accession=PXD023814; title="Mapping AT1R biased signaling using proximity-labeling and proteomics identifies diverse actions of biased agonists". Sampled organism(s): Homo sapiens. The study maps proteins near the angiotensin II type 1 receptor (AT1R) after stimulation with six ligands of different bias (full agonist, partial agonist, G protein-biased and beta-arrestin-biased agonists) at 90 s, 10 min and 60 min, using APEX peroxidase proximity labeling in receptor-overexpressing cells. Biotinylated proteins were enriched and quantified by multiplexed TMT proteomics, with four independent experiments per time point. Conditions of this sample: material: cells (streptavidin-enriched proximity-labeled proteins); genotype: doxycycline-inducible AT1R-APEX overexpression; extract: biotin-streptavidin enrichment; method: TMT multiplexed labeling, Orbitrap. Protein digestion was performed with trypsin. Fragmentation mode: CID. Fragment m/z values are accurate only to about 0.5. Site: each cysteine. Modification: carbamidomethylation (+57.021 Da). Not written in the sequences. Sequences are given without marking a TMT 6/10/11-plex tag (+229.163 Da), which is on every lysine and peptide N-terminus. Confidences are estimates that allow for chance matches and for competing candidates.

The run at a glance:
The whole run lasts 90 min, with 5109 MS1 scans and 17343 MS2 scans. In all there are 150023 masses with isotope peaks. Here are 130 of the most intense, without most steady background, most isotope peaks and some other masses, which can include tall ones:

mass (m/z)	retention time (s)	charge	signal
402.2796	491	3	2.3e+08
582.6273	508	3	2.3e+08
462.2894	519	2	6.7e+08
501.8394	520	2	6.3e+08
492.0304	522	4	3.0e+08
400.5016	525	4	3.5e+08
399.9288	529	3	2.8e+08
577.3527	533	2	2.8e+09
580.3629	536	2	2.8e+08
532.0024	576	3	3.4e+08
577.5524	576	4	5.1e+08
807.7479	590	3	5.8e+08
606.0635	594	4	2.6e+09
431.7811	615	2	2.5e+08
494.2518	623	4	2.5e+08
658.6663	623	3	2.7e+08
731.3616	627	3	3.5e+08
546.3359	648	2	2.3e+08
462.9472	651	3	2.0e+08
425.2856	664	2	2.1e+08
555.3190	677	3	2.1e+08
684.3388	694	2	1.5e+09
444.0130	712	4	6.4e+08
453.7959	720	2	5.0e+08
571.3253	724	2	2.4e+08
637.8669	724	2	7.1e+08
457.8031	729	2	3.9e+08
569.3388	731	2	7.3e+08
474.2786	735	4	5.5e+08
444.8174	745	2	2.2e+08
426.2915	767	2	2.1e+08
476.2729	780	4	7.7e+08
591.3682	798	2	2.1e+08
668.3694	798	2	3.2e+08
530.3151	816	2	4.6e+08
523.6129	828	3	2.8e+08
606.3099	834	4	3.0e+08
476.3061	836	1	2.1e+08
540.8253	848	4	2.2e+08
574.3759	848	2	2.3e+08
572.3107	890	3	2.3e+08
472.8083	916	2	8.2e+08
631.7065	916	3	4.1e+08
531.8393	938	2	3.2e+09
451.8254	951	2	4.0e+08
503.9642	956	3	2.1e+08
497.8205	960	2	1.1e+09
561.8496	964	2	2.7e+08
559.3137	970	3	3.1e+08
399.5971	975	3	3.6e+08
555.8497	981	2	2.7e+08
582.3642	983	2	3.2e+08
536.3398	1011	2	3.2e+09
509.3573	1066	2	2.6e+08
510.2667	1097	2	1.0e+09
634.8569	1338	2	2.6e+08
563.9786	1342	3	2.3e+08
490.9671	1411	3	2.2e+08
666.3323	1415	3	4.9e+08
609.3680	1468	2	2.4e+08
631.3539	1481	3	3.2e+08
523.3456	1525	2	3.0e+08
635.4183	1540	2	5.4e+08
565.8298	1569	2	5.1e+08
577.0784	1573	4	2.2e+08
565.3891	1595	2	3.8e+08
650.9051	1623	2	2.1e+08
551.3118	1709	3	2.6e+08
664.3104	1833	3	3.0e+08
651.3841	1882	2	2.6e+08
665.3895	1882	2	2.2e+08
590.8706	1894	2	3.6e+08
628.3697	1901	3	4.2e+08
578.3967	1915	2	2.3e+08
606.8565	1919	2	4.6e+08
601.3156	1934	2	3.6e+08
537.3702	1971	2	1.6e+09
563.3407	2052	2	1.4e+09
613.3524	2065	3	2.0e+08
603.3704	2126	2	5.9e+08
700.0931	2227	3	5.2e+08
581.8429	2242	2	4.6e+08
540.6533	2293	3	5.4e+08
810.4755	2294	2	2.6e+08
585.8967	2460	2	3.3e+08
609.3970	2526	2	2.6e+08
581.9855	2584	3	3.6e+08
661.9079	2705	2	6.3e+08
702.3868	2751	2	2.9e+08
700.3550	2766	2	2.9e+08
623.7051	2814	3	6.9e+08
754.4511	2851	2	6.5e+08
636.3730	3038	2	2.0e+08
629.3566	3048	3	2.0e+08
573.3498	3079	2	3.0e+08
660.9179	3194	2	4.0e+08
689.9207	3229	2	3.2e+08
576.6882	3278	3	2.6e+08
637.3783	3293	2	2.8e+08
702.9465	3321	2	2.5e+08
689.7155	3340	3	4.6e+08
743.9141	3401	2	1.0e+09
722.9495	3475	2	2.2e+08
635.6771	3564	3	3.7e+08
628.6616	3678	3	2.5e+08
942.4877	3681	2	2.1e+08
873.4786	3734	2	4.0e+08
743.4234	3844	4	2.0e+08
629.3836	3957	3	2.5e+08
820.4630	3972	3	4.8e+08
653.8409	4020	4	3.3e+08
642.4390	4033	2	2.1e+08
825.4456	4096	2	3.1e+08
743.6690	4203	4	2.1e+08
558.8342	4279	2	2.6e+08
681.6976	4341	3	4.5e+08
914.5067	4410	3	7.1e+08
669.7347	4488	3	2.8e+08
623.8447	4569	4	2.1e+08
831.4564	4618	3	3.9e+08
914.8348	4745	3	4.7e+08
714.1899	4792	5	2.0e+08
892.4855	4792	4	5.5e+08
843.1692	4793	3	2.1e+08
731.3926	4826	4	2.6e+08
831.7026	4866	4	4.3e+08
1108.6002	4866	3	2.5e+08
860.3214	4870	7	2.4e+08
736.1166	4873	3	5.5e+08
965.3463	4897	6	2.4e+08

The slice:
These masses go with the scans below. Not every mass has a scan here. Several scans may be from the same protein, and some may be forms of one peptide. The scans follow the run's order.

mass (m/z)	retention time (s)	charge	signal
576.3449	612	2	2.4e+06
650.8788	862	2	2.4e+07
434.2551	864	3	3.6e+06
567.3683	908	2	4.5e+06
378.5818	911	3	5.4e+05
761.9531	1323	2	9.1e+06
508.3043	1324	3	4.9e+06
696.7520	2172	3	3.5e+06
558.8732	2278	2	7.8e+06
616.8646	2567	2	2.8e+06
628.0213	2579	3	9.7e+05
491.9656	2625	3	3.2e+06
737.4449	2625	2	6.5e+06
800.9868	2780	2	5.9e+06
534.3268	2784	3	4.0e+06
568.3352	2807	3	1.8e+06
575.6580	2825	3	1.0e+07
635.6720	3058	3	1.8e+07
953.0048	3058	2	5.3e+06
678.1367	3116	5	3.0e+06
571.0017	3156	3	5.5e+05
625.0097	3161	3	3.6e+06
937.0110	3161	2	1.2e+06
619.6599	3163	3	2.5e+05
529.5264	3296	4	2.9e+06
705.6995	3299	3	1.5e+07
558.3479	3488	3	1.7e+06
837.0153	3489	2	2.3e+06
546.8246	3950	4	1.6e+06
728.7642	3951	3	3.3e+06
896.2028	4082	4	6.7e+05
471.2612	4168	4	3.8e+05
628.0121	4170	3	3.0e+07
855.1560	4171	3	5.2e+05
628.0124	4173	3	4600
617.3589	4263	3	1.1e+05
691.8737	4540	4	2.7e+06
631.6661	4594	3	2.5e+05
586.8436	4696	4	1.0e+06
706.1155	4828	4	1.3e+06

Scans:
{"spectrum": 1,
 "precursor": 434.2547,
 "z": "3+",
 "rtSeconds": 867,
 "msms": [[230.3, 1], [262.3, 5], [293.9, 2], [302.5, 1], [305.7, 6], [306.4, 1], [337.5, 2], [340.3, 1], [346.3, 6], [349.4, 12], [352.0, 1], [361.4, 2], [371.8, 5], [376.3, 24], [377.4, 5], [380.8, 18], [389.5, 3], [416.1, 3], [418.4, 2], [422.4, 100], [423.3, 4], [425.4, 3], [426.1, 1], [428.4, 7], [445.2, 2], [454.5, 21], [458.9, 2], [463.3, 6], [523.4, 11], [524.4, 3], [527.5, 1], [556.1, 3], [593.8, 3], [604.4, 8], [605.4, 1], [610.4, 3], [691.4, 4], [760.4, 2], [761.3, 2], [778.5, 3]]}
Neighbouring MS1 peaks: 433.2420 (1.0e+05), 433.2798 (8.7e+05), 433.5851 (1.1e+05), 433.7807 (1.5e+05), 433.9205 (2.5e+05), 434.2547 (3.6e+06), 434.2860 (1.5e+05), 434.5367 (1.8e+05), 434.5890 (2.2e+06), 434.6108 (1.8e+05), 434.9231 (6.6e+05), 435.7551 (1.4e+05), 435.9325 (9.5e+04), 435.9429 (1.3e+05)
Annotated peaks:
mz,ion
376.3,y1
523.4,y2
262.3,y2++
610.4,y3
305.7,y3++
349.4,y4++
604.4,b4
691.4,b5
346.3,b5++
778.5,b6
760.4,b6-H2O
380.8,b6-H2O++
454.5,b7-H2O++
377.4,y1 iso1
524.4,y2 iso1
605.4,b4 iso1
Plausible peptides: {"SSSISSFK": "highly likely"}
Source protein: Plastin-2 (LCP1, P13796)

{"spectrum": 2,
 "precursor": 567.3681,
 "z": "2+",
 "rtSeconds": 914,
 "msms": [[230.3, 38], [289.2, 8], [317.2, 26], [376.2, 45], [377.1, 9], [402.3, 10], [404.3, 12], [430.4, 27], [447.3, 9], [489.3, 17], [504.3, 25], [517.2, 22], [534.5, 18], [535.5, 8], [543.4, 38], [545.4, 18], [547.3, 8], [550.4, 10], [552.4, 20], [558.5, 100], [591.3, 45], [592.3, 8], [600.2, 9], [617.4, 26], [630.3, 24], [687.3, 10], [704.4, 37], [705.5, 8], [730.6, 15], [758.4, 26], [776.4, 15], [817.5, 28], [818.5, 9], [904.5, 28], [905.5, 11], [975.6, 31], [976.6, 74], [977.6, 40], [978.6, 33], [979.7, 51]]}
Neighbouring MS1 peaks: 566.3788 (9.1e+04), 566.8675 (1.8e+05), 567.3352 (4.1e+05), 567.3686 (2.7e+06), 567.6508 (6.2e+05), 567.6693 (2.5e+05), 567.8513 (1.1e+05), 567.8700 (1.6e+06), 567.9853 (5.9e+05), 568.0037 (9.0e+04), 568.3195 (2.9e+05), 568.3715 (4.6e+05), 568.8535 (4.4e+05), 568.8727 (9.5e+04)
Annotated peaks:
mz,ion
376.2,y1
447.3,y2
504.3,y3
591.3,y4
704.4,y5
430.4,b2
543.4,b3
630.3,b4
687.3,b5
758.4,b6
402.3,a2 or y6++
558.5,precursor-H2O++
377.1,y1 iso1
592.3,y4 iso1
705.5,y5 iso1
Plausible peptides: {"TVLSGAK": "highly likely"}
Source protein: Perilipin-4 (PLIN4, Q96Q06)

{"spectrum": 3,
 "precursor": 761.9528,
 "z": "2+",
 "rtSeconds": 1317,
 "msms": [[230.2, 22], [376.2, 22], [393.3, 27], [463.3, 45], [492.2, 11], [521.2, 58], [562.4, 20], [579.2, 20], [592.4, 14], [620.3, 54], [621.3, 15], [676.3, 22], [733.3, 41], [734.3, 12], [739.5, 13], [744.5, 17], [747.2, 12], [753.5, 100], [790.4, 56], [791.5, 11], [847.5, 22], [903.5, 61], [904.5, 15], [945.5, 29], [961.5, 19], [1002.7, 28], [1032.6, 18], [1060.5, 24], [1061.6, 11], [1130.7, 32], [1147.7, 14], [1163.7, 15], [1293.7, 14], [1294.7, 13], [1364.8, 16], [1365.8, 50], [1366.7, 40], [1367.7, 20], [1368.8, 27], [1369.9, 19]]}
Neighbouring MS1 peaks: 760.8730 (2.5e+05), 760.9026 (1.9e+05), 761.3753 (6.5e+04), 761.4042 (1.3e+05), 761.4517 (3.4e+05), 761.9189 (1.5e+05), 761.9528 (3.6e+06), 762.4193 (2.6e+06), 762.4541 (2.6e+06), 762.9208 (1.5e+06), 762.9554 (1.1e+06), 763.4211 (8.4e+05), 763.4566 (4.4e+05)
Annotated peaks:
mz,ion
376.2,y1
463.3,y2
562.4,y3
676.3,y4
790.4,y5
903.5,y6
1002.7,y7
1130.7,y8
393.3,b1
521.2,b2
620.3,b3
733.3,b4
847.5,b5
961.5,b6
1060.5,b7
1147.7,b8
592.4,a3
621.3,b3 iso1
734.3,b4 iso1
791.5,y5 iso1
904.5,y6 iso1
1061.6,b7 iso1
Plausible peptides: {"YQVINNVSK": "almost certain"}
Source protein: Anoctamin-6 (ANO6, Q4KMQ2)

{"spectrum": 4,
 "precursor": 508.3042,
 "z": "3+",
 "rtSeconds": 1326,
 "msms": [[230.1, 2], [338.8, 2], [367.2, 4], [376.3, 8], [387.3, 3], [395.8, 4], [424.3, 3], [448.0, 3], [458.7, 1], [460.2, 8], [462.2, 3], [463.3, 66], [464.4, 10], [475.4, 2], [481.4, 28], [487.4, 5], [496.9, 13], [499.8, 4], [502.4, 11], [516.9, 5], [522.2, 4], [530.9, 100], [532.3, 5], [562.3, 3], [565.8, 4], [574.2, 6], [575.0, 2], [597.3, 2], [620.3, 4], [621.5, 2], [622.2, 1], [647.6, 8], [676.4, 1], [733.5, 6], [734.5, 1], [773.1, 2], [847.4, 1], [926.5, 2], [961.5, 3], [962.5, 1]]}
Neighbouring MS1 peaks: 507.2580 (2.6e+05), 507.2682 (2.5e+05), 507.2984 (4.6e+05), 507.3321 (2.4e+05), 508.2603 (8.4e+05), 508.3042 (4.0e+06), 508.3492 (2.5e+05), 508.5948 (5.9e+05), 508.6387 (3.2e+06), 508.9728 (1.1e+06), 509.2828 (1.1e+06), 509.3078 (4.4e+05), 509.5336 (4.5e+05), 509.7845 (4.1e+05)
Same neutral mass as scan 3, in a different charge state and at about the same time. Recurring here: scan 3's b3, b4, b5, b6, y1, y2, y3 and y4.
Annotated peaks:
mz,ion
376.3,y1
463.3,y2
562.3,y3
676.4,y4
338.8,y4++
395.8,y5++
620.3,b3
733.5,b4
367.2,b4++
847.4,b5
424.3,b5++
961.5,b6
481.4,b6++
530.9,b7++
464.4,y2 iso1
621.5,b3 iso1
734.5,b4 iso1
962.5,b6 iso1
Plausible peptides: {"YQVINNVSK": "almost certain"}
Source protein: Anoctamin-6 (ANO6, Q4KMQ2)

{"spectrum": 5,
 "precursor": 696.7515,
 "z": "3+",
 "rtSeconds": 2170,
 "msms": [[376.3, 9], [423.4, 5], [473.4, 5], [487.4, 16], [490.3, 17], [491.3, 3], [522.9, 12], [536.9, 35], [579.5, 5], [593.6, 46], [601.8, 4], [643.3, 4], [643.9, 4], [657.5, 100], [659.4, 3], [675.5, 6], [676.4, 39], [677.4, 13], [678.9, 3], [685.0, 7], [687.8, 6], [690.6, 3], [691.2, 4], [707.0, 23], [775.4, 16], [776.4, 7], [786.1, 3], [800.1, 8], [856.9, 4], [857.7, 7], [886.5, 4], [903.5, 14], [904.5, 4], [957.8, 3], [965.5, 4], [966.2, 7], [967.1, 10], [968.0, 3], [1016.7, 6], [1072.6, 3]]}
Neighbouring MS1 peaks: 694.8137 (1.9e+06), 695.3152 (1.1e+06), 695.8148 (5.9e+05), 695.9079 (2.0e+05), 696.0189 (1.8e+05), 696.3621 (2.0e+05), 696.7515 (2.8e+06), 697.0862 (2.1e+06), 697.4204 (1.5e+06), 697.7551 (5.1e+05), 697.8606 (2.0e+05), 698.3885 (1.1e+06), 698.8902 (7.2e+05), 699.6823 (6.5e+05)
Annotated peaks:
mz,ion
376.3,y1
490.3,y2
676.4,y3
775.4,y4
903.5,y5
1016.7,y6
423.4,b3++
487.4,b4++
1072.6,b5
536.9,b5++
593.6,b6++
657.5,b7++
707.0,b8++
800.1,b9++
473.4,y2-NH3
659.4,y3-NH3
886.5,y5-NH3
491.3,y2 iso1
677.4,y3 iso1
776.4,y4 iso1
904.5,y5 iso1
Plausible peptides: {"KEEQVIQVWNK": "almost certain"}
Source protein: Protein PRRC2C (PRRC2C, Q9Y520)

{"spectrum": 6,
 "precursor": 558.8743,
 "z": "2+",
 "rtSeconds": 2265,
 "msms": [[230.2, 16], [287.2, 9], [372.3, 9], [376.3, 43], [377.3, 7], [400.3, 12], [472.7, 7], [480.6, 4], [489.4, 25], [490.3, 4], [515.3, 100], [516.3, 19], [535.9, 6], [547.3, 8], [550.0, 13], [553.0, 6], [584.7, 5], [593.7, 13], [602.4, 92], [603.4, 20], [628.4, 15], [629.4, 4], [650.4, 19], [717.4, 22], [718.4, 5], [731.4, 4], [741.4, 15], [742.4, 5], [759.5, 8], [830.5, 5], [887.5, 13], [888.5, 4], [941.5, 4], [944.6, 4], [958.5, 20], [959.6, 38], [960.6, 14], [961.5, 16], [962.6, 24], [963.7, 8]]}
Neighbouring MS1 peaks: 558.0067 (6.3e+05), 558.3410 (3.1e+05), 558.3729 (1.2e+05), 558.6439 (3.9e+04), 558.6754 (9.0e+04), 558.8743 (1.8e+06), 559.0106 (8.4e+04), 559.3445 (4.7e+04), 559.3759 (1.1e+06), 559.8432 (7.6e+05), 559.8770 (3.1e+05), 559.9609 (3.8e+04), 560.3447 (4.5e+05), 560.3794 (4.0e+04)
Annotated peaks: none made
Plausible peptides: unassigned

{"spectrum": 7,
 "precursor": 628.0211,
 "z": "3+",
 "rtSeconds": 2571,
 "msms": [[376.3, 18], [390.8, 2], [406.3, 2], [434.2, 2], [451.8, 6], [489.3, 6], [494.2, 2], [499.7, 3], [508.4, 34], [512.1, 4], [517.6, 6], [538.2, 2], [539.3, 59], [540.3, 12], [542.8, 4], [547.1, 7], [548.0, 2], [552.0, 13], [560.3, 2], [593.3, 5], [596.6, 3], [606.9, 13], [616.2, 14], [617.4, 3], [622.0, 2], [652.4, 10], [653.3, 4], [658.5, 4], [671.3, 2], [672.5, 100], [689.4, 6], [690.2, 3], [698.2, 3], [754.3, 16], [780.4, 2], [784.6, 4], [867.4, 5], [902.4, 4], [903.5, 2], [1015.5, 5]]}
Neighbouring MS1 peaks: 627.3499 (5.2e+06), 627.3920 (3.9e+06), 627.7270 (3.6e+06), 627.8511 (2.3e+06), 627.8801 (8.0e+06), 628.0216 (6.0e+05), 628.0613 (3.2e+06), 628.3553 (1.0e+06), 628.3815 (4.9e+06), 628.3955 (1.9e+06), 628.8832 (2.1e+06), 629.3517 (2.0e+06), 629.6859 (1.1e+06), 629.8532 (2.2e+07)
Annotated peaks:
mz,ion
376.3,y1
539.3,y2
652.4,y3
780.4,y4
867.4,y5
434.2,y5++
902.4,b6
451.8,b6++
1015.5,b7
508.4,b7++
552.0,b8++
616.2,b9++
672.5,b10++
754.3,b11++
542.8,b8-H2O++
606.9,b9-H2O++
489.3,a3
540.3,y2 iso1
653.3,y3 iso1
903.5,b6 iso1
Plausible peptides: {"SISPCQISQIYK": "almost certain"}
Source protein: Alpha-globin transcription factor CP2 (TFCP2, Q12800)

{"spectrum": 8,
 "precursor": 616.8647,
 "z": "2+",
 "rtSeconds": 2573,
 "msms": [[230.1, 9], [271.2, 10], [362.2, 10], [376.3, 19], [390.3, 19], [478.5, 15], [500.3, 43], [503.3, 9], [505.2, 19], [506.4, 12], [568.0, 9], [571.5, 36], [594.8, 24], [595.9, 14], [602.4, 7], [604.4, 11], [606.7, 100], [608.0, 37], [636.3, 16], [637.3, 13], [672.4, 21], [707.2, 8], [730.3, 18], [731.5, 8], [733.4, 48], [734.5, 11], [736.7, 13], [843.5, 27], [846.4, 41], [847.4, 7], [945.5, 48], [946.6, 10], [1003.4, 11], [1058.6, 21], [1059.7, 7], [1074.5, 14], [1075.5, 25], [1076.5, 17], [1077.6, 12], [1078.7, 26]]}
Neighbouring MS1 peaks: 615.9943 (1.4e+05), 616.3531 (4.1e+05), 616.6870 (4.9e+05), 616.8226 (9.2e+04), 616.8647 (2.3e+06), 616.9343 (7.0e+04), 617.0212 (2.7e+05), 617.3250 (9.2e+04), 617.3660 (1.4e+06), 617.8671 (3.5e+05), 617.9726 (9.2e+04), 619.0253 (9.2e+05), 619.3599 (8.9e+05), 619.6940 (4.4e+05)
Annotated peaks:
mz,ion
500.3,y4
730.3,y6
843.5,y7
390.3,b1
503.3,b2
604.4,b3
733.4,b4
846.4,b5
945.5,b6
1058.6,b7
271.2,y2-NH3
362.2,a1
608.0,precursor-H2O++
731.5,y6 iso1
734.5,b4 iso1
847.4,b5 iso1
946.6,b6 iso1
1059.7,b7 iso1
Plausible peptides: {"CITELVLR": "almost certain"}
Source protein: Ras-related protein Rab-35 (RAB35, Q15286)

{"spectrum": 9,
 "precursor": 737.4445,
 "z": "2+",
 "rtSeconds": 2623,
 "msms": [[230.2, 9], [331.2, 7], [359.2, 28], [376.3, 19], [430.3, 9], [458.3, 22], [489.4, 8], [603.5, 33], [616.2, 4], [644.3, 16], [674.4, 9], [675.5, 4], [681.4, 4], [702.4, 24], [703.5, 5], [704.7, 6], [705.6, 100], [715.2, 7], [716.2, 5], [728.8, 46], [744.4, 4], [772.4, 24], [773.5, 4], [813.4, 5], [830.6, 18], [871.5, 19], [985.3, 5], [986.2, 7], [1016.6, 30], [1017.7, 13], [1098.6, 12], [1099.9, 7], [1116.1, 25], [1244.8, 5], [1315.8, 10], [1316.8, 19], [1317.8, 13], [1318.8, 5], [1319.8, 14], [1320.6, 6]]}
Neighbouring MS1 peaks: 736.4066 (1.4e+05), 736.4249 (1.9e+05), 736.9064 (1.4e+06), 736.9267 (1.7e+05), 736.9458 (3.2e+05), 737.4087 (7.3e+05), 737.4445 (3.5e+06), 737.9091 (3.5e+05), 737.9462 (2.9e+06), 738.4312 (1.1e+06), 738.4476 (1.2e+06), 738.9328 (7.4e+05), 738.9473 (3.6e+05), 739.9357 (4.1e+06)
Annotated peaks:
mz,ion
376.3,y1
489.4,y2
603.5,y3
702.4,y4
830.6,y5
1016.6,y6
359.2,b1
458.3,b2
644.3,b3
772.4,b4
871.5,b5
1098.6,b7
813.4,y5-NH3
331.2,a1
430.3,a2
616.2,a3
744.4,a4
728.8,precursor-H2O++
703.5,y4 iso1
773.5,b4 iso1
1017.7,y6 iso1
Plausible peptides: {"EVWQVNLK": "almost certain"}
Source protein: Insulin receptor substrate 2 (IRS2, Q9Y4H2)

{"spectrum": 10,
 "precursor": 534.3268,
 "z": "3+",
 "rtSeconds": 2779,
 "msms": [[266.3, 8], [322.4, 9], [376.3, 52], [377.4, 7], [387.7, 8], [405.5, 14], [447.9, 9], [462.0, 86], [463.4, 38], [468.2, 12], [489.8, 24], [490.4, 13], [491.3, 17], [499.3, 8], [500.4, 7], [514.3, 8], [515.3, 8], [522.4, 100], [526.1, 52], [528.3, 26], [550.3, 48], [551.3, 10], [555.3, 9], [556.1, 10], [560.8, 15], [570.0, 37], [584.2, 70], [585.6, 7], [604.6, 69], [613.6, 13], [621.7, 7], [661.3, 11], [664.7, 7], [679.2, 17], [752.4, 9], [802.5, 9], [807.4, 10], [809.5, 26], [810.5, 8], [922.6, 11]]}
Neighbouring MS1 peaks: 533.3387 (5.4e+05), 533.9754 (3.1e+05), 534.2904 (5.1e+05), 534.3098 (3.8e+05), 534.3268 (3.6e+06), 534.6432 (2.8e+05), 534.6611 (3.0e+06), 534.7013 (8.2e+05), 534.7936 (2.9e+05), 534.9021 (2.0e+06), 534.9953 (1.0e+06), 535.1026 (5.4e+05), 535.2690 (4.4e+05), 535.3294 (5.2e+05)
Annotated peaks:
mz,ion
376.3,y1
463.4,y2
550.3,y3
679.2,y4
584.2,b3
752.4,b5
809.5,b6
405.5,b6++
922.6,b7
462.0,b7++
526.1,b8++
570.0,b9++
613.6,b10++
661.3,y4-H2O
387.7,y5-H2O++
560.8,b9-H2O++
604.6,b10-H2O++
528.3,precursor-H2O+++
377.4,y1 iso1
551.3,y3 iso1
810.5,b6 iso1
Plausible peptides: {"LQLPAGLESSK": "almost certain"}
Source protein: Protein FAM171A1 (FAM171A1, Q5VUB5)

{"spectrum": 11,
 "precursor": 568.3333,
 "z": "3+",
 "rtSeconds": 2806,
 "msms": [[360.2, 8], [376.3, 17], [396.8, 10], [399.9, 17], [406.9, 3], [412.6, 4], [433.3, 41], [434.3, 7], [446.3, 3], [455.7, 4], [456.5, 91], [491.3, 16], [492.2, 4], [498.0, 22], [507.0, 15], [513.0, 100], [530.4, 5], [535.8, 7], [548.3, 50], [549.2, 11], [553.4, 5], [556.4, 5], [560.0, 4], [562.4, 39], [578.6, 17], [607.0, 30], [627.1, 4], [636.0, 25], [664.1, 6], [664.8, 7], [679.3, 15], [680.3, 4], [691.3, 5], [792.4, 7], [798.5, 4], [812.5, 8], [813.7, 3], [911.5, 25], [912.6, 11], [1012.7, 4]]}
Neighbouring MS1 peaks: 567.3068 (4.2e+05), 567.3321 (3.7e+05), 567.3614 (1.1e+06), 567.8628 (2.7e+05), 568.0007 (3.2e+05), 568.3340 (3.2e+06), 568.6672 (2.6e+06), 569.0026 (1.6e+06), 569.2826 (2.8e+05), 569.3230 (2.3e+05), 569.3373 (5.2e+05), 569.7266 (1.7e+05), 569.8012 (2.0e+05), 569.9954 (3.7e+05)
Annotated peaks:
mz,ion
376.3,y1
433.3,y2
691.3,y4
792.4,y5
396.8,y5++
446.3,y6++
812.5,b5
406.9,b5++
911.5,b6
456.5,b6++
1012.7,b7
507.0,b7++
636.0,b9++
498.0,b7-H2O++
627.1,b9-H2O++
434.3,y2 iso1
813.7,b5 iso1
912.6,b6 iso1
Plausible peptides: {"VWSPLVTEEGK": "almost certain"}
Source protein: PDZ and LIM domain protein 1 (PDLIM1, O00151)

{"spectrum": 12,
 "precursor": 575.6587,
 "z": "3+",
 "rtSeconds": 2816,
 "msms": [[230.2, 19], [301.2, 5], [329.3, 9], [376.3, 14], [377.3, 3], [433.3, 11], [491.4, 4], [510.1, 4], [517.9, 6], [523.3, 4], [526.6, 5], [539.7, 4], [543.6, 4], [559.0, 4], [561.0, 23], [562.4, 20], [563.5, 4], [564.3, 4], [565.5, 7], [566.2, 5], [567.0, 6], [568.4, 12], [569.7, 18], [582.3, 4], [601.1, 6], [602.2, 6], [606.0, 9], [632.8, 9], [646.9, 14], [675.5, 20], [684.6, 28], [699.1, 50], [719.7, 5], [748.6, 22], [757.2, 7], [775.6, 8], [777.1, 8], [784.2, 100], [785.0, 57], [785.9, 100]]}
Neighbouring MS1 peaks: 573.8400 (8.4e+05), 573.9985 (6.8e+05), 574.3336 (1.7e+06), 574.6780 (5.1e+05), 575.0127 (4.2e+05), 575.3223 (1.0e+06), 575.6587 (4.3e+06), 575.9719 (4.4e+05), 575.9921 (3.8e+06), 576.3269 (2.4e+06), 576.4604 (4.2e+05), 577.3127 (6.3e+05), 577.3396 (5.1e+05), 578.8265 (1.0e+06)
Against scan 11, the neutral mass is about 21.98 Da heavier. Recurring here: scan 11's y1 and y2. Shifted by that mass, divided by the ion's charge: that scan's b9++ to 646.9.
Annotated peaks:
mz,ion
376.3,y1
433.3,y2
606.0,y9++
699.1,y10++
329.3,b1
646.9,b9++
675.5,b10++
301.2,a1
562.4,y8++ or b8-H2O++
569.7,precursor-H2O+++
377.3,y1 iso1
Plausible peptides: {"VWSPLVTEEGK and a sodium ion in place of a proton (+21.982 Da), position not fixed by the fragments": "highly likely"}
Source protein: PDZ and LIM domain protein 1 (PDLIM1, O00151)

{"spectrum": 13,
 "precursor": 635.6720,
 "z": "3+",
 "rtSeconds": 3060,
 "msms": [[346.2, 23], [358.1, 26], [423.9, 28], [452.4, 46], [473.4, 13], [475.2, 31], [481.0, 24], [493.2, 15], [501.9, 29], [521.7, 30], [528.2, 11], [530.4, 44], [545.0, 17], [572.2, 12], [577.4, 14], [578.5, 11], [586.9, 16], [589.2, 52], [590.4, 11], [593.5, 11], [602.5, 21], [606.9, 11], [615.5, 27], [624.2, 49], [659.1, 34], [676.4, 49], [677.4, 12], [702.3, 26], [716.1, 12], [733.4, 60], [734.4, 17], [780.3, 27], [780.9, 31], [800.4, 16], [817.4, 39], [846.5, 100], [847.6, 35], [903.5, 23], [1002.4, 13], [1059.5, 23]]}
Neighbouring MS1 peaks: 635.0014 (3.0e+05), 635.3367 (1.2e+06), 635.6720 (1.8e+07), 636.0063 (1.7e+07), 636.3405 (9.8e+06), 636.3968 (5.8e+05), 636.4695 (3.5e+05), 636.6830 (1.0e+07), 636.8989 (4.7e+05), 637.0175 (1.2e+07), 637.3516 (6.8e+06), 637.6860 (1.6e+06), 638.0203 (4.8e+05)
Annotated peaks:
mz,ion
346.2,y3
475.2,y4
589.2,y5
702.3,y6
817.4,y7
473.4,y8++
1002.4,y9
501.9,y9++
1059.5,y10
530.4,y10++
586.9,y11++
615.5,y12++
577.4,b3
676.4,b4
733.4,b5
846.5,b6
423.9,b6++
903.5,b7
452.4,b7++
481.0,b8++
545.0,b9++
602.5,b10++
659.1,b11++
716.1,b12++
780.3,b13++
572.2,y5-NH3
593.5,b10-H2O++
590.4,y5 iso1
677.4,b4 iso1
734.4,b5 iso1
847.6,b6 iso1
Plausible peptides: {"FSLVGIGGQDLNEGNR": "almost certain"}
Source protein: Plastin-2 (LCP1, P13796)

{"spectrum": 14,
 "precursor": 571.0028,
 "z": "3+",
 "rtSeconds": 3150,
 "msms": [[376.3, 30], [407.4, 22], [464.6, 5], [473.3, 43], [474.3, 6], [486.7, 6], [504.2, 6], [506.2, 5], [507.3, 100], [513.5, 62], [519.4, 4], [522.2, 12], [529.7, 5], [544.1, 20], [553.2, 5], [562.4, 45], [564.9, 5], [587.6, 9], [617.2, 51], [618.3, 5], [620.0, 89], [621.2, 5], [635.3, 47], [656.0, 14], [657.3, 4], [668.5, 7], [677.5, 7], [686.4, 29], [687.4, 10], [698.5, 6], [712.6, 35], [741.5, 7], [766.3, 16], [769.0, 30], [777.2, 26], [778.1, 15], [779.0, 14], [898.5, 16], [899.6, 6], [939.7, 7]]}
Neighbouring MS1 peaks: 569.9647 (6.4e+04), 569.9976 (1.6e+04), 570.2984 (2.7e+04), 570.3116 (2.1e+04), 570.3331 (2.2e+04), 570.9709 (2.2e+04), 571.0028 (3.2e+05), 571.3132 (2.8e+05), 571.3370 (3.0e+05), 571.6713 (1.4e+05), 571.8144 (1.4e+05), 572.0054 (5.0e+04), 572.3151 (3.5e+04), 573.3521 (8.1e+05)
Annotated peaks:
mz,ion
686.4,y5
898.5,y7
620.0,y10++
677.5,y11++
473.3,b2
657.3,b4
407.4,b5++
513.5,b7++
656.0,b9++
712.6,b10++
769.0,b11++
504.2,b7-H2O++
474.3,b2 iso1
687.4,y5 iso1
899.6,y7 iso1
Plausible peptides: {"QDALRPDVWLLR": "highly likely"}
Source protein: Spermatogenesis-associated protein 2 (SPATA2, Q9UM82)

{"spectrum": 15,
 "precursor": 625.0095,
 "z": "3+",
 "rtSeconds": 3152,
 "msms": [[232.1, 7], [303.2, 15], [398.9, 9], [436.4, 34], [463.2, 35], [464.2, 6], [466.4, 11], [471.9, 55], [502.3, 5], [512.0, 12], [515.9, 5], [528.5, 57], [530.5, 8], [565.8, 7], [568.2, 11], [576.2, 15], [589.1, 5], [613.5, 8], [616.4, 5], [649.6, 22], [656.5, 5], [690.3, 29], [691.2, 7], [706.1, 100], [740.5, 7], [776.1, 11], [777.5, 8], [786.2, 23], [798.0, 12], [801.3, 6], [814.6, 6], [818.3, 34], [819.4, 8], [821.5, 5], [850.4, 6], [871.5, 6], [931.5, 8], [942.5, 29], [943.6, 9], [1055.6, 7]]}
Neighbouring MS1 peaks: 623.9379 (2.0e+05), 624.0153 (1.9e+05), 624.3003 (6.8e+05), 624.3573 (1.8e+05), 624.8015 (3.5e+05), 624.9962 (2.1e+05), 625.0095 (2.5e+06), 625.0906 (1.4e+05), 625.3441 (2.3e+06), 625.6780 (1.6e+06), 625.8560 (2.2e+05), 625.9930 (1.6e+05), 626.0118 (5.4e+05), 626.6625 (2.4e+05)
Annotated peaks:
mz,ion
232.1,y2
303.2,y3
463.2,y4
576.2,y5
690.3,y6
818.3,y7
931.5,y8
466.4,y8++
530.5,y10++
565.8,y11++
656.5,b4
814.6,b6
871.5,b7
436.4,b7++
942.5,b8
471.9,b8++
1055.6,b9
528.5,b9++
649.6,b11++
706.1,b12++
786.2,b13++
821.5,b14++
850.4,b15++
801.3,y7-NH3
464.2,y4 iso1
691.2,y6 iso1
819.4,y7 iso1
943.6,b8 iso1
Plausible peptides: {"ILEASAGAIQNLCAGR": "almost certain"}
Source protein: Catenin delta-1 (CTNND1, O60716)

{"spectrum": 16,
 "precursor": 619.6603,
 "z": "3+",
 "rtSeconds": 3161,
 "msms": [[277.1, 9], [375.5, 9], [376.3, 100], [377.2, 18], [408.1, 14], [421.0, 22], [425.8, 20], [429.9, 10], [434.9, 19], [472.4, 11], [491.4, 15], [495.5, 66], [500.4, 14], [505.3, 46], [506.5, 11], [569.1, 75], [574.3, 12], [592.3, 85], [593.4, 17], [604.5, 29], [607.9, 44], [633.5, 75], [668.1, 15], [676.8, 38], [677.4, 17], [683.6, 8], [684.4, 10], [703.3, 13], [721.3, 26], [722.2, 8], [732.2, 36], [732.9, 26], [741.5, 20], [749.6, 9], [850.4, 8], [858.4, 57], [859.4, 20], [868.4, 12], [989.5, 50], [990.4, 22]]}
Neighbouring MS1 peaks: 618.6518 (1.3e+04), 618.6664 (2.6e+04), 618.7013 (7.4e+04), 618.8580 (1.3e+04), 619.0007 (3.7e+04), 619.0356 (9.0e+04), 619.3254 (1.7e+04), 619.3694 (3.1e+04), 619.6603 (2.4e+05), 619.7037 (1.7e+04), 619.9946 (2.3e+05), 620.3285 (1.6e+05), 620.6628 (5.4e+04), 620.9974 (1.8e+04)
Annotated peaks:
mz,ion
376.3,y1
505.3,y2
592.3,y3
721.3,y4
868.4,y5
434.9,y5++
500.4,y6++
472.4,b2
858.4,b5
429.9,b5++
989.5,b6
495.5,b6++
569.1,b7++
633.5,b8++
676.8,b9++
574.3,y3-H2O
703.3,y4-H2O
850.4,y5-H2O
425.8,y5-H2O++
684.4,y9-H2O++
732.2,b10-H2O++
741.5,b10++ or y10-H2O++
377.2,y1 iso1
593.4,y3 iso1
722.2,y4 iso1
859.4,b5 iso1
990.4,b6 iso1
Plausible peptides: {"QNWSIMFESEK": "almost certain"}
Source protein: FK506-binding protein 15 (FKBP15, Q5T1M5)

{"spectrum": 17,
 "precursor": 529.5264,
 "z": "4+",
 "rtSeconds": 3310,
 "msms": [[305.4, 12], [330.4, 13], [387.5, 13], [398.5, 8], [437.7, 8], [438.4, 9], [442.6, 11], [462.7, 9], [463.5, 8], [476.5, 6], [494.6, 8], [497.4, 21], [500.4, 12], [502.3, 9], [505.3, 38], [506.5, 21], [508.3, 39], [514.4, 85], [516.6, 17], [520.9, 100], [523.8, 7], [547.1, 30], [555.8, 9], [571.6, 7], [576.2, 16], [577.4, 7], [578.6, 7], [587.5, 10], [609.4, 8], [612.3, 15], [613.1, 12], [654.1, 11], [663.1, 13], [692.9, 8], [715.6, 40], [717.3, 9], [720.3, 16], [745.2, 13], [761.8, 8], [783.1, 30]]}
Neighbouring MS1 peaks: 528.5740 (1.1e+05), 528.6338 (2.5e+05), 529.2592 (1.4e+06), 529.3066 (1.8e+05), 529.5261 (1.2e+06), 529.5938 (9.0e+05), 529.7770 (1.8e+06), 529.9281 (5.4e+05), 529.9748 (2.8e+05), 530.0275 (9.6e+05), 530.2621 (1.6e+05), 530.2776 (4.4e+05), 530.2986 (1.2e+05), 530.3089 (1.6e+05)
Annotated peaks:
mz,ion
505.3,y4
576.2,y5
609.4,b3
305.4,b3++
398.5,b4++
462.7,b5++
555.8,b7++
612.3,b8++
663.1,b9++
720.3,b10++
577.4,y5 iso1
Plausible peptides: {"HIEWESVLTNTAGCLR": "almost certain"}
Source protein: Catenin delta-1 (CTNND1, O60716)

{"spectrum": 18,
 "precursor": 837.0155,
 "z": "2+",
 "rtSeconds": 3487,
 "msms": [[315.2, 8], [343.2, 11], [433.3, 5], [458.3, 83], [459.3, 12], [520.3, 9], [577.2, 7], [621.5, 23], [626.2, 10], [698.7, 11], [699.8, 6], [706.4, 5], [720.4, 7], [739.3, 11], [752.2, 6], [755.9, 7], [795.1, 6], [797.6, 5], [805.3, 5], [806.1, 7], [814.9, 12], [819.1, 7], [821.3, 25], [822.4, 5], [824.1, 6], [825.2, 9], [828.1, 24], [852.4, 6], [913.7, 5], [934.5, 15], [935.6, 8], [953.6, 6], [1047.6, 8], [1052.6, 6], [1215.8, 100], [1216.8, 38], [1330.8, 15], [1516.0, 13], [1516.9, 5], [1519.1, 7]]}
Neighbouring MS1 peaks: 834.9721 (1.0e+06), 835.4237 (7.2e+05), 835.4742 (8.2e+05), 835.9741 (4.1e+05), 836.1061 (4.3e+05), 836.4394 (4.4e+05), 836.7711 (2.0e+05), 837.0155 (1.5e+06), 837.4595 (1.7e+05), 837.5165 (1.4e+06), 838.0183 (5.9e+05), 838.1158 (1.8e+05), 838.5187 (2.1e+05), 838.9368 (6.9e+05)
Annotated peaks:
mz,ion
433.3,y2
520.3,y3
621.5,y4
720.4,y5
821.3,y6
934.5,y7
1047.6,y8
1215.8,y10
1330.8,y11
343.2,b1
458.3,b2
626.2,b4
739.3,b5
852.4,b6
953.6,b7
1052.6,b8
315.2,a1
828.1,precursor-H2O++
459.3,b2 iso1
822.4,y6 iso1
1216.8,y10 iso1
Plausible peptides: {"IDPALLTVTSGK": "almost certain"}
Source protein: Natural cytotoxicity triggering receptor 3 ligand 1 (NCR3LG1, Q68D85)

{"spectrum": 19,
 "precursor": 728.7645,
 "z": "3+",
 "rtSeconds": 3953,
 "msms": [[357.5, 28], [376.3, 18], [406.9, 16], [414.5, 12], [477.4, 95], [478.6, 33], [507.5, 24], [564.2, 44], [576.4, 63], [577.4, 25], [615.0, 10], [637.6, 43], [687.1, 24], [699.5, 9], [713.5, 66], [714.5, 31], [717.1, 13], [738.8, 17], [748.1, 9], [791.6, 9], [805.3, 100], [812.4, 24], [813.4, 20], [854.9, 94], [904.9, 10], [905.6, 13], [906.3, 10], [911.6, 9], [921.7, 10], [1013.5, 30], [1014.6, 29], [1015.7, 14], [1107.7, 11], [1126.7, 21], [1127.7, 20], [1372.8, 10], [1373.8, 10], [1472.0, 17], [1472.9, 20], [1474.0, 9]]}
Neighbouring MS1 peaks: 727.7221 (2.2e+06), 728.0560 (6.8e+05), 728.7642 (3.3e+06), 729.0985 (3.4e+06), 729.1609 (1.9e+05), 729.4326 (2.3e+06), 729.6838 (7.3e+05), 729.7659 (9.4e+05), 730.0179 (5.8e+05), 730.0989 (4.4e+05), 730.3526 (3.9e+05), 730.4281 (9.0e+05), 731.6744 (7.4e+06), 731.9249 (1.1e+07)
Annotated peaks:
mz,ion
376.3,y1
477.4,y2
576.4,y3
713.5,y4
357.5,y4++
812.4,y5
406.9,y5++
911.6,y6
921.7,y15++
1013.5,b8
507.5,b8++
1126.7,b9
564.2,b9++
637.6,b10++
1372.8,b11
687.1,b11++
1472.0,b12
805.3,b13++
854.9,b14++
904.9,b15++
414.5,b6++ or b2
615.0,y9++ or y15+++
577.4,y3 iso1
714.5,y4 iso1
1373.8,b11 iso1
Plausible peptides: {"IALGNEEGLFVVHVTK": "almost certain"}
Source protein: Serine/threonine-protein kinase MRCK alpha (CDC42BPA, Q5VT25)

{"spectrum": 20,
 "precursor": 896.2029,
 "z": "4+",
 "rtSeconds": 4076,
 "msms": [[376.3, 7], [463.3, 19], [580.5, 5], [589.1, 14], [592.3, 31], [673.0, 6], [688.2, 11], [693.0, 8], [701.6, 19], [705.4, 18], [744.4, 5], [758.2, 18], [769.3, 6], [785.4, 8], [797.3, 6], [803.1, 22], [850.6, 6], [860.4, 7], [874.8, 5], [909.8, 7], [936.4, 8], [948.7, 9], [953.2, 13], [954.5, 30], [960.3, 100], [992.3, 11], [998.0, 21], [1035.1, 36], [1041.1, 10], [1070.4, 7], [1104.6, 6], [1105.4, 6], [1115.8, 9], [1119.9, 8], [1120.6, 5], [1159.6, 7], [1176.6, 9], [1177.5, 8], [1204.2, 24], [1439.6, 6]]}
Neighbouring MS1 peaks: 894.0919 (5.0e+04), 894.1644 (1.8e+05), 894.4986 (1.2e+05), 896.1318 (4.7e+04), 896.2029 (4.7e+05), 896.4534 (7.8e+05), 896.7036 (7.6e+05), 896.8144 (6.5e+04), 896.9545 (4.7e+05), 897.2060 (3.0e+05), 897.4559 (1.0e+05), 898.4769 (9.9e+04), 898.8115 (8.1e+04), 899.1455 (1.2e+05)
Annotated peaks:
mz,ion
376.3,y1
463.3,y2
592.3,y3
705.4,y4
953.2,y15++
1119.9,y18++
785.4,b5
948.7,b6
1176.6,b8
673.0,b10++
701.6,b11++
1115.8,b18++
1439.6,b24++
1177.5,b8 iso1
Plausible peptides: {"VITNQYNNPAGLYSSENISNFNNALESK and a sodium ion in place of a proton (+21.982 Da), position not fixed by the fragments": "about even"}
Source protein: PDZ and LIM domain protein 1 (PDLIM1, O00151), if the peptide is right

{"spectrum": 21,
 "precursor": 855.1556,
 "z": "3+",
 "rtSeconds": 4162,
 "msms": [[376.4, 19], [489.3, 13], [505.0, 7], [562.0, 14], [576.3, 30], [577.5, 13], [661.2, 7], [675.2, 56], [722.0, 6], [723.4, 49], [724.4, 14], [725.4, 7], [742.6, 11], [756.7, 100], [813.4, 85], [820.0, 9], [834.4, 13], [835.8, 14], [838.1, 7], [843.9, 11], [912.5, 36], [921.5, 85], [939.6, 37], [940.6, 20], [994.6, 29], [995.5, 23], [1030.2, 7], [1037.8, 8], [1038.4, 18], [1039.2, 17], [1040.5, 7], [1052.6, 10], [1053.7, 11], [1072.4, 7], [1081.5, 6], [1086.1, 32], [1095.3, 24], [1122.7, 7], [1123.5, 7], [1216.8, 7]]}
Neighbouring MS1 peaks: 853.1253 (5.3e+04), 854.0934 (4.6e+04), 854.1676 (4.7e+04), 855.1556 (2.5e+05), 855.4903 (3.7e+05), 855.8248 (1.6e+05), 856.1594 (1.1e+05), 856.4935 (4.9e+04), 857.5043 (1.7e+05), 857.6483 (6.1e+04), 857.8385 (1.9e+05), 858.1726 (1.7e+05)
Annotated peaks:
mz,ion
376.4,y1
489.3,y2
576.3,y3
723.4,y4
939.6,y6
1052.6,y7
505.0,b7++
1122.7,b8
562.0,b8++
675.2,b10++
756.7,b11++
813.4,b12++
921.5,b14++
994.6,b15++
1038.4,b16++
577.5,y3 iso1
724.4,y4 iso1
940.6,y6 iso1
Plausible peptides: {"IRPIVAENPEYLSEFSLK": "almost certain"}
Source protein: Receptor tyrosine-protein kinase erbB-4 (ERBB4, Q15303)

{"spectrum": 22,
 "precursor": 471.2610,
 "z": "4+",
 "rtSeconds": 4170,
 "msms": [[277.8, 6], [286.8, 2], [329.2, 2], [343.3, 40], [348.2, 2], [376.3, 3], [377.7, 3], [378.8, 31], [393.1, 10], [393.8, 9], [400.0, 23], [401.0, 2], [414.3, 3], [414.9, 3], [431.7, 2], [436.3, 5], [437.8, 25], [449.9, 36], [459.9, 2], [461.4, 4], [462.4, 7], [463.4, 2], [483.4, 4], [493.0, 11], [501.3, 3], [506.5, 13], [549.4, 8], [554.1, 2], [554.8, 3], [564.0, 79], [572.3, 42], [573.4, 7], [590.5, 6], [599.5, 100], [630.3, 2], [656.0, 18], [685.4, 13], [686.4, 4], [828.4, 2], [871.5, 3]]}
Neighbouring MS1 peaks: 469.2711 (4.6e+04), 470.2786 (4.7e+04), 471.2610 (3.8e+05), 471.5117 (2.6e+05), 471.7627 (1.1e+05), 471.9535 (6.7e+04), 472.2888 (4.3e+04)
Annotated peaks:
mz,ion
393.1,y6++
449.9,y7++
506.5,y8++
564.0,y9++
599.5,y10++
400.0,y10+++
656.0,y11++
437.8,y11+++
414.3,b2
501.3,b3
572.3,b4
685.4,b5
378.8,b6++
871.5,b7
436.3,b7++
493.0,b8++
549.4,b9++
573.4,b4 iso1
686.4,b5 iso1
Plausible peptides: {"ALSAIADLLTNEHER": "almost certain"}
Source protein: Catenin delta-1 (CTNND1, O60716)

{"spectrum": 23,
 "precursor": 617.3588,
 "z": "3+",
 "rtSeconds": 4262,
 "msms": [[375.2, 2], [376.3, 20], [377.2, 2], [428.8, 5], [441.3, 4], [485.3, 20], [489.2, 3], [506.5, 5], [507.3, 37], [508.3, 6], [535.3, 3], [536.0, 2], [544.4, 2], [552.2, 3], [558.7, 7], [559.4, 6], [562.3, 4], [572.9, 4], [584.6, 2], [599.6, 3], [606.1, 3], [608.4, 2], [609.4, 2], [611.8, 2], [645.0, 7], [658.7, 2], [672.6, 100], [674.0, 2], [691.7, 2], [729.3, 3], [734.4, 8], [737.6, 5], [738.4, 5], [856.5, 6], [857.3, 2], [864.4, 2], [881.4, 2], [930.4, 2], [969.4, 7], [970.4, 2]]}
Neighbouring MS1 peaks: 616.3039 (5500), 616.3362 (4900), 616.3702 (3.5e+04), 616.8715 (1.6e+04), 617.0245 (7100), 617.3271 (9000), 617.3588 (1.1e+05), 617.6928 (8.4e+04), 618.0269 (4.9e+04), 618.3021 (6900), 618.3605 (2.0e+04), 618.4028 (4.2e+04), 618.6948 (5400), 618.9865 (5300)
Annotated peaks:
mz,ion
376.3,y1
507.3,y2
734.4,y4
881.4,y5
441.3,y5++
856.5,b5
428.8,b5++
485.3,b6++
672.6,b9++
377.2,y1 iso1
508.3,y2 iso1
857.3,b5 iso1
Plausible peptides: {"EQQLQIFNLMK": "almost certain"}
Source protein: Regulator of G-protein signaling 12 (RGS12, O14924)

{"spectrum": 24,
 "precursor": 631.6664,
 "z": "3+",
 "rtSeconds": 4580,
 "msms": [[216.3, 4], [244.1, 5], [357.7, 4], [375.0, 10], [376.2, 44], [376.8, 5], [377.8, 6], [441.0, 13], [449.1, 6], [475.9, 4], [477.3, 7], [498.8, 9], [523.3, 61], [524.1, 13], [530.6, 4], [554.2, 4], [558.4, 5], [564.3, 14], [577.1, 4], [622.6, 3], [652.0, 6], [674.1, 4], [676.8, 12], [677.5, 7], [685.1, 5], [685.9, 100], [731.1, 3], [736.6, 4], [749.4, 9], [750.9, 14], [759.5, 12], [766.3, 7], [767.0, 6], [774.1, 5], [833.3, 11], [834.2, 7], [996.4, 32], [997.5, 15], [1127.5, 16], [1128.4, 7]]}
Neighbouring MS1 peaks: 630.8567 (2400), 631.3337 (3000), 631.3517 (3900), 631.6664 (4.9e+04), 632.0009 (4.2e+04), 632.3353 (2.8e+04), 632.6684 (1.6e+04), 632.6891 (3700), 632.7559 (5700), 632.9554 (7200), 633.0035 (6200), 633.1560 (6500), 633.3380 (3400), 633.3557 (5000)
Annotated peaks:
mz,ion
376.2,y1
523.3,y2
766.3,y4
449.1,y5++
530.6,y6++
833.3,b5
996.4,b6
498.8,b6++
1127.5,b7
564.3,b7++
685.9,b9++
759.5,b10++
749.4,y4-NH3
676.8,b9-H2O++
834.2,b5 iso1
997.5,b6 iso1
1128.4,b7 iso1
Plausible peptides: {"VFLDEYMNEFK": "almost certain"}
Source protein: Unconventional myosin-IXa (MYO9A, B2RTY4)

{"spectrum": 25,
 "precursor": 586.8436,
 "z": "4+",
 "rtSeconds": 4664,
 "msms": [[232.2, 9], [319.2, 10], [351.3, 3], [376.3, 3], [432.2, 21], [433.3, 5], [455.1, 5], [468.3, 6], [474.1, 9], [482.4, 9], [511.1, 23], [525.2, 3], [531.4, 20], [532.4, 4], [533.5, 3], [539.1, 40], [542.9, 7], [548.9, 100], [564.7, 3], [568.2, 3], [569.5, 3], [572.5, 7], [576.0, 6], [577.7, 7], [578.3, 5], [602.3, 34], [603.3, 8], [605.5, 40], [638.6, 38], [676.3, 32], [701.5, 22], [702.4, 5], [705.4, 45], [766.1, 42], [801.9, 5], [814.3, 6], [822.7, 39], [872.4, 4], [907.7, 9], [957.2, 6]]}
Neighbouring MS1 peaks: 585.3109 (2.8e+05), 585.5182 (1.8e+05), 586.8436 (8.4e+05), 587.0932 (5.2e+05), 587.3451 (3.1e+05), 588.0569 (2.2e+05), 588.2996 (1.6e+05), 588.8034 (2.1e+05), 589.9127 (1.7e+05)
Annotated peaks:
mz,ion
232.2,y2
319.2,y3
432.2,y4
531.4,y5
602.3,y6
701.5,y7
351.3,y7++
482.4,b6++
539.1,b7++
766.1,b11++
822.7,b12++
907.7,b14++
957.2,b15++
433.3,y4 iso1
532.4,y5 iso1
603.3,y6 iso1
702.4,y7 iso1
Plausible peptides: {"IHQIELIPNDQLVAVISGR": "almost certain"}
Source protein: Serine/threonine-protein kinase MRCK alpha (CDC42BPA, Q5VT25)

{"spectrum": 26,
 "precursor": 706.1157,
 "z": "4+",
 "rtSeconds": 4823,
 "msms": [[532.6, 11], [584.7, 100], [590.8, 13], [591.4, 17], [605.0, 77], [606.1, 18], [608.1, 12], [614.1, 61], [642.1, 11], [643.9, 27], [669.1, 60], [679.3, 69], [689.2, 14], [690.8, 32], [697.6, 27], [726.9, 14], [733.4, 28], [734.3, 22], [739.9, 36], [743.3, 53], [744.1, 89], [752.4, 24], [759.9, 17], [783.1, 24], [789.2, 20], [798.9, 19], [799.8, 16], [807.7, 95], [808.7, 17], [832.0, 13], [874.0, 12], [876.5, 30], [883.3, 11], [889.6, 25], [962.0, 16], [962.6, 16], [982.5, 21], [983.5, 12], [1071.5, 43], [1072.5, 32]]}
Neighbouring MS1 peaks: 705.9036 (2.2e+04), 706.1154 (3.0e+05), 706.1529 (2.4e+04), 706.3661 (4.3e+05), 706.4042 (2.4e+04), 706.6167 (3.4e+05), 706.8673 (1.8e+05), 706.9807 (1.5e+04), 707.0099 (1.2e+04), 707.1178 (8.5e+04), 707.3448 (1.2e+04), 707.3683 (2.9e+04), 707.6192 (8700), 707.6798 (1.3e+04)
Annotated peaks:
mz,ion
982.5,y9
679.3,y12++
743.3,y13++
807.7,y14++
962.0,y17++
690.8,y18+++
739.9,y19+++
752.4,b4
1071.5,b7
605.0,b8++
669.1,b9++
733.4,b10++
614.1,b13+++
759.9,b11-H2O++ or b18+++
983.5,y9 iso1
1072.5,b7 iso1
Plausible peptides: {"VFEFFGDHQEAFRPGAIVSPWR": "almost certain"}
Source protein: Natural cytotoxicity triggering receptor 3 ligand 1 (NCR3LG1, Q68D85)

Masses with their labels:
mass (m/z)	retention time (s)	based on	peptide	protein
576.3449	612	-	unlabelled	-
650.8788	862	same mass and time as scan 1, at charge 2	SSSISSFK	LCP1
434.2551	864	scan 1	SSSISSFK	LCP1
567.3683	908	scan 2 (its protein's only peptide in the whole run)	TVLSGAK	PLIN4 (rests on one peptide)
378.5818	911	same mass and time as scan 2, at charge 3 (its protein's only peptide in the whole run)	TVLSGAK	PLIN4 (rests on one peptide)
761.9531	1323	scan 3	YQVINNVSK	ANO6
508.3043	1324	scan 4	YQVINNVSK	ANO6
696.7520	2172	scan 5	KEEQVIQVWNK	PRRC2C
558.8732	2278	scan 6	unlabelled	-
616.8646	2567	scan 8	CITELVLR	RAB35
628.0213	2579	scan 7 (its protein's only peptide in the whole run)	SISPCQISQIYK	TFCP2 (rests on one peptide)
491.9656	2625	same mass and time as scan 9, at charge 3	EVWQVNLK	IRS2
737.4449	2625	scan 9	EVWQVNLK	IRS2
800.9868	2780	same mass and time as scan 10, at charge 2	LQLPAGLESSK	FAM171A1
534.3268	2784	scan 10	LQLPAGLESSK	FAM171A1
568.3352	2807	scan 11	VWSPLVTEEGK	PDLIM1
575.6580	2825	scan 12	VWSPLVTEEGK with a sodium ion in place of a proton (+21.982 Da); the site is not settled	PDLIM1
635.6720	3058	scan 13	FSLVGIGGQDLNEGNR	LCP1
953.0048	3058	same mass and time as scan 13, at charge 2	FSLVGIGGQDLNEGNR	LCP1
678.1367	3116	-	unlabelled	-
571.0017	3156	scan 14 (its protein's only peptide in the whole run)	QDALRPDVWLLR	SPATA2 (rests on one peptide)
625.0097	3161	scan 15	ILEASAGAIQNLCAGR	CTNND1
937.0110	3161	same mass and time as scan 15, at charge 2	ILEASAGAIQNLCAGR	CTNND1
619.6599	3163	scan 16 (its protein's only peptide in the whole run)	QNWSIMFESEK	FKBP15 (rests on one peptide)
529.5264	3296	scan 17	HIEWESVLTNTAGCLR	CTNND1
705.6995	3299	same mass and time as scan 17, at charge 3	HIEWESVLTNTAGCLR	CTNND1
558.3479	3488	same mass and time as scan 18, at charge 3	IDPALLTVTSGK	NCR3LG1
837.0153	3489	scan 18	IDPALLTVTSGK	NCR3LG1
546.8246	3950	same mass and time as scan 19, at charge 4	IALGNEEGLFVVHVTK	CDC42BPA
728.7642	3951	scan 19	IALGNEEGLFVVHVTK	CDC42BPA
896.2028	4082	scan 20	VITNQYNNPAGLYSSENISNFNNALESK, carrying a sodium ion in place of a proton (+21.982 Da) at an undetermined site (only a guess)	PDLIM1, if the peptide is right
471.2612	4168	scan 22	ALSAIADLLTNEHER	CTNND1
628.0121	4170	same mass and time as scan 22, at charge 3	ALSAIADLLTNEHER	CTNND1
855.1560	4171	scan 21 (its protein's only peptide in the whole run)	IRPIVAENPEYLSEFSLK	ERBB4 (rests on one peptide)
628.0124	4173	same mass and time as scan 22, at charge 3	ALSAIADLLTNEHER	CTNND1
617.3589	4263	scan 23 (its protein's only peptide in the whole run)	EQQLQIFNLMK	RGS12 (rests on one peptide)
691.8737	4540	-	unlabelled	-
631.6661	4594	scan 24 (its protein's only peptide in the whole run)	VFLDEYMNEFK	MYO9A (rests on one peptide)
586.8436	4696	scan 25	IHQIELIPNDQLVAVISGR	CDC42BPA
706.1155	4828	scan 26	VFEFFGDHQEAFRPGAIVSPWR	NCR3LG1

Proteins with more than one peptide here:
- Scans 1 and 13: 2 peptides of Plastin-2 (LCP1, P13796). These scans cover residues 473-488 and 535-542 of its 627 residues.
- Scans 15, 17 and 22: 3 peptides of Catenin delta-1 (CTNND1, O60716). These scans cover residues 520-535, 680-695 and 711-725 of its 968 residues.
- Scans 18 and 26: 2 peptides of Natural cytotoxicity triggering receptor 3 ligand 1 (NCR3LG1, Q68D85). These scans cover residues 78-99 and 385-396 of its 454 residues.
- Scans 19 and 25: 2 peptides of Serine/threonine-protein kinase MRCK alpha (CDC42BPA, Q5VT25). These scans cover residues 1241-1256 and 1268-1286 of its 1732 residues.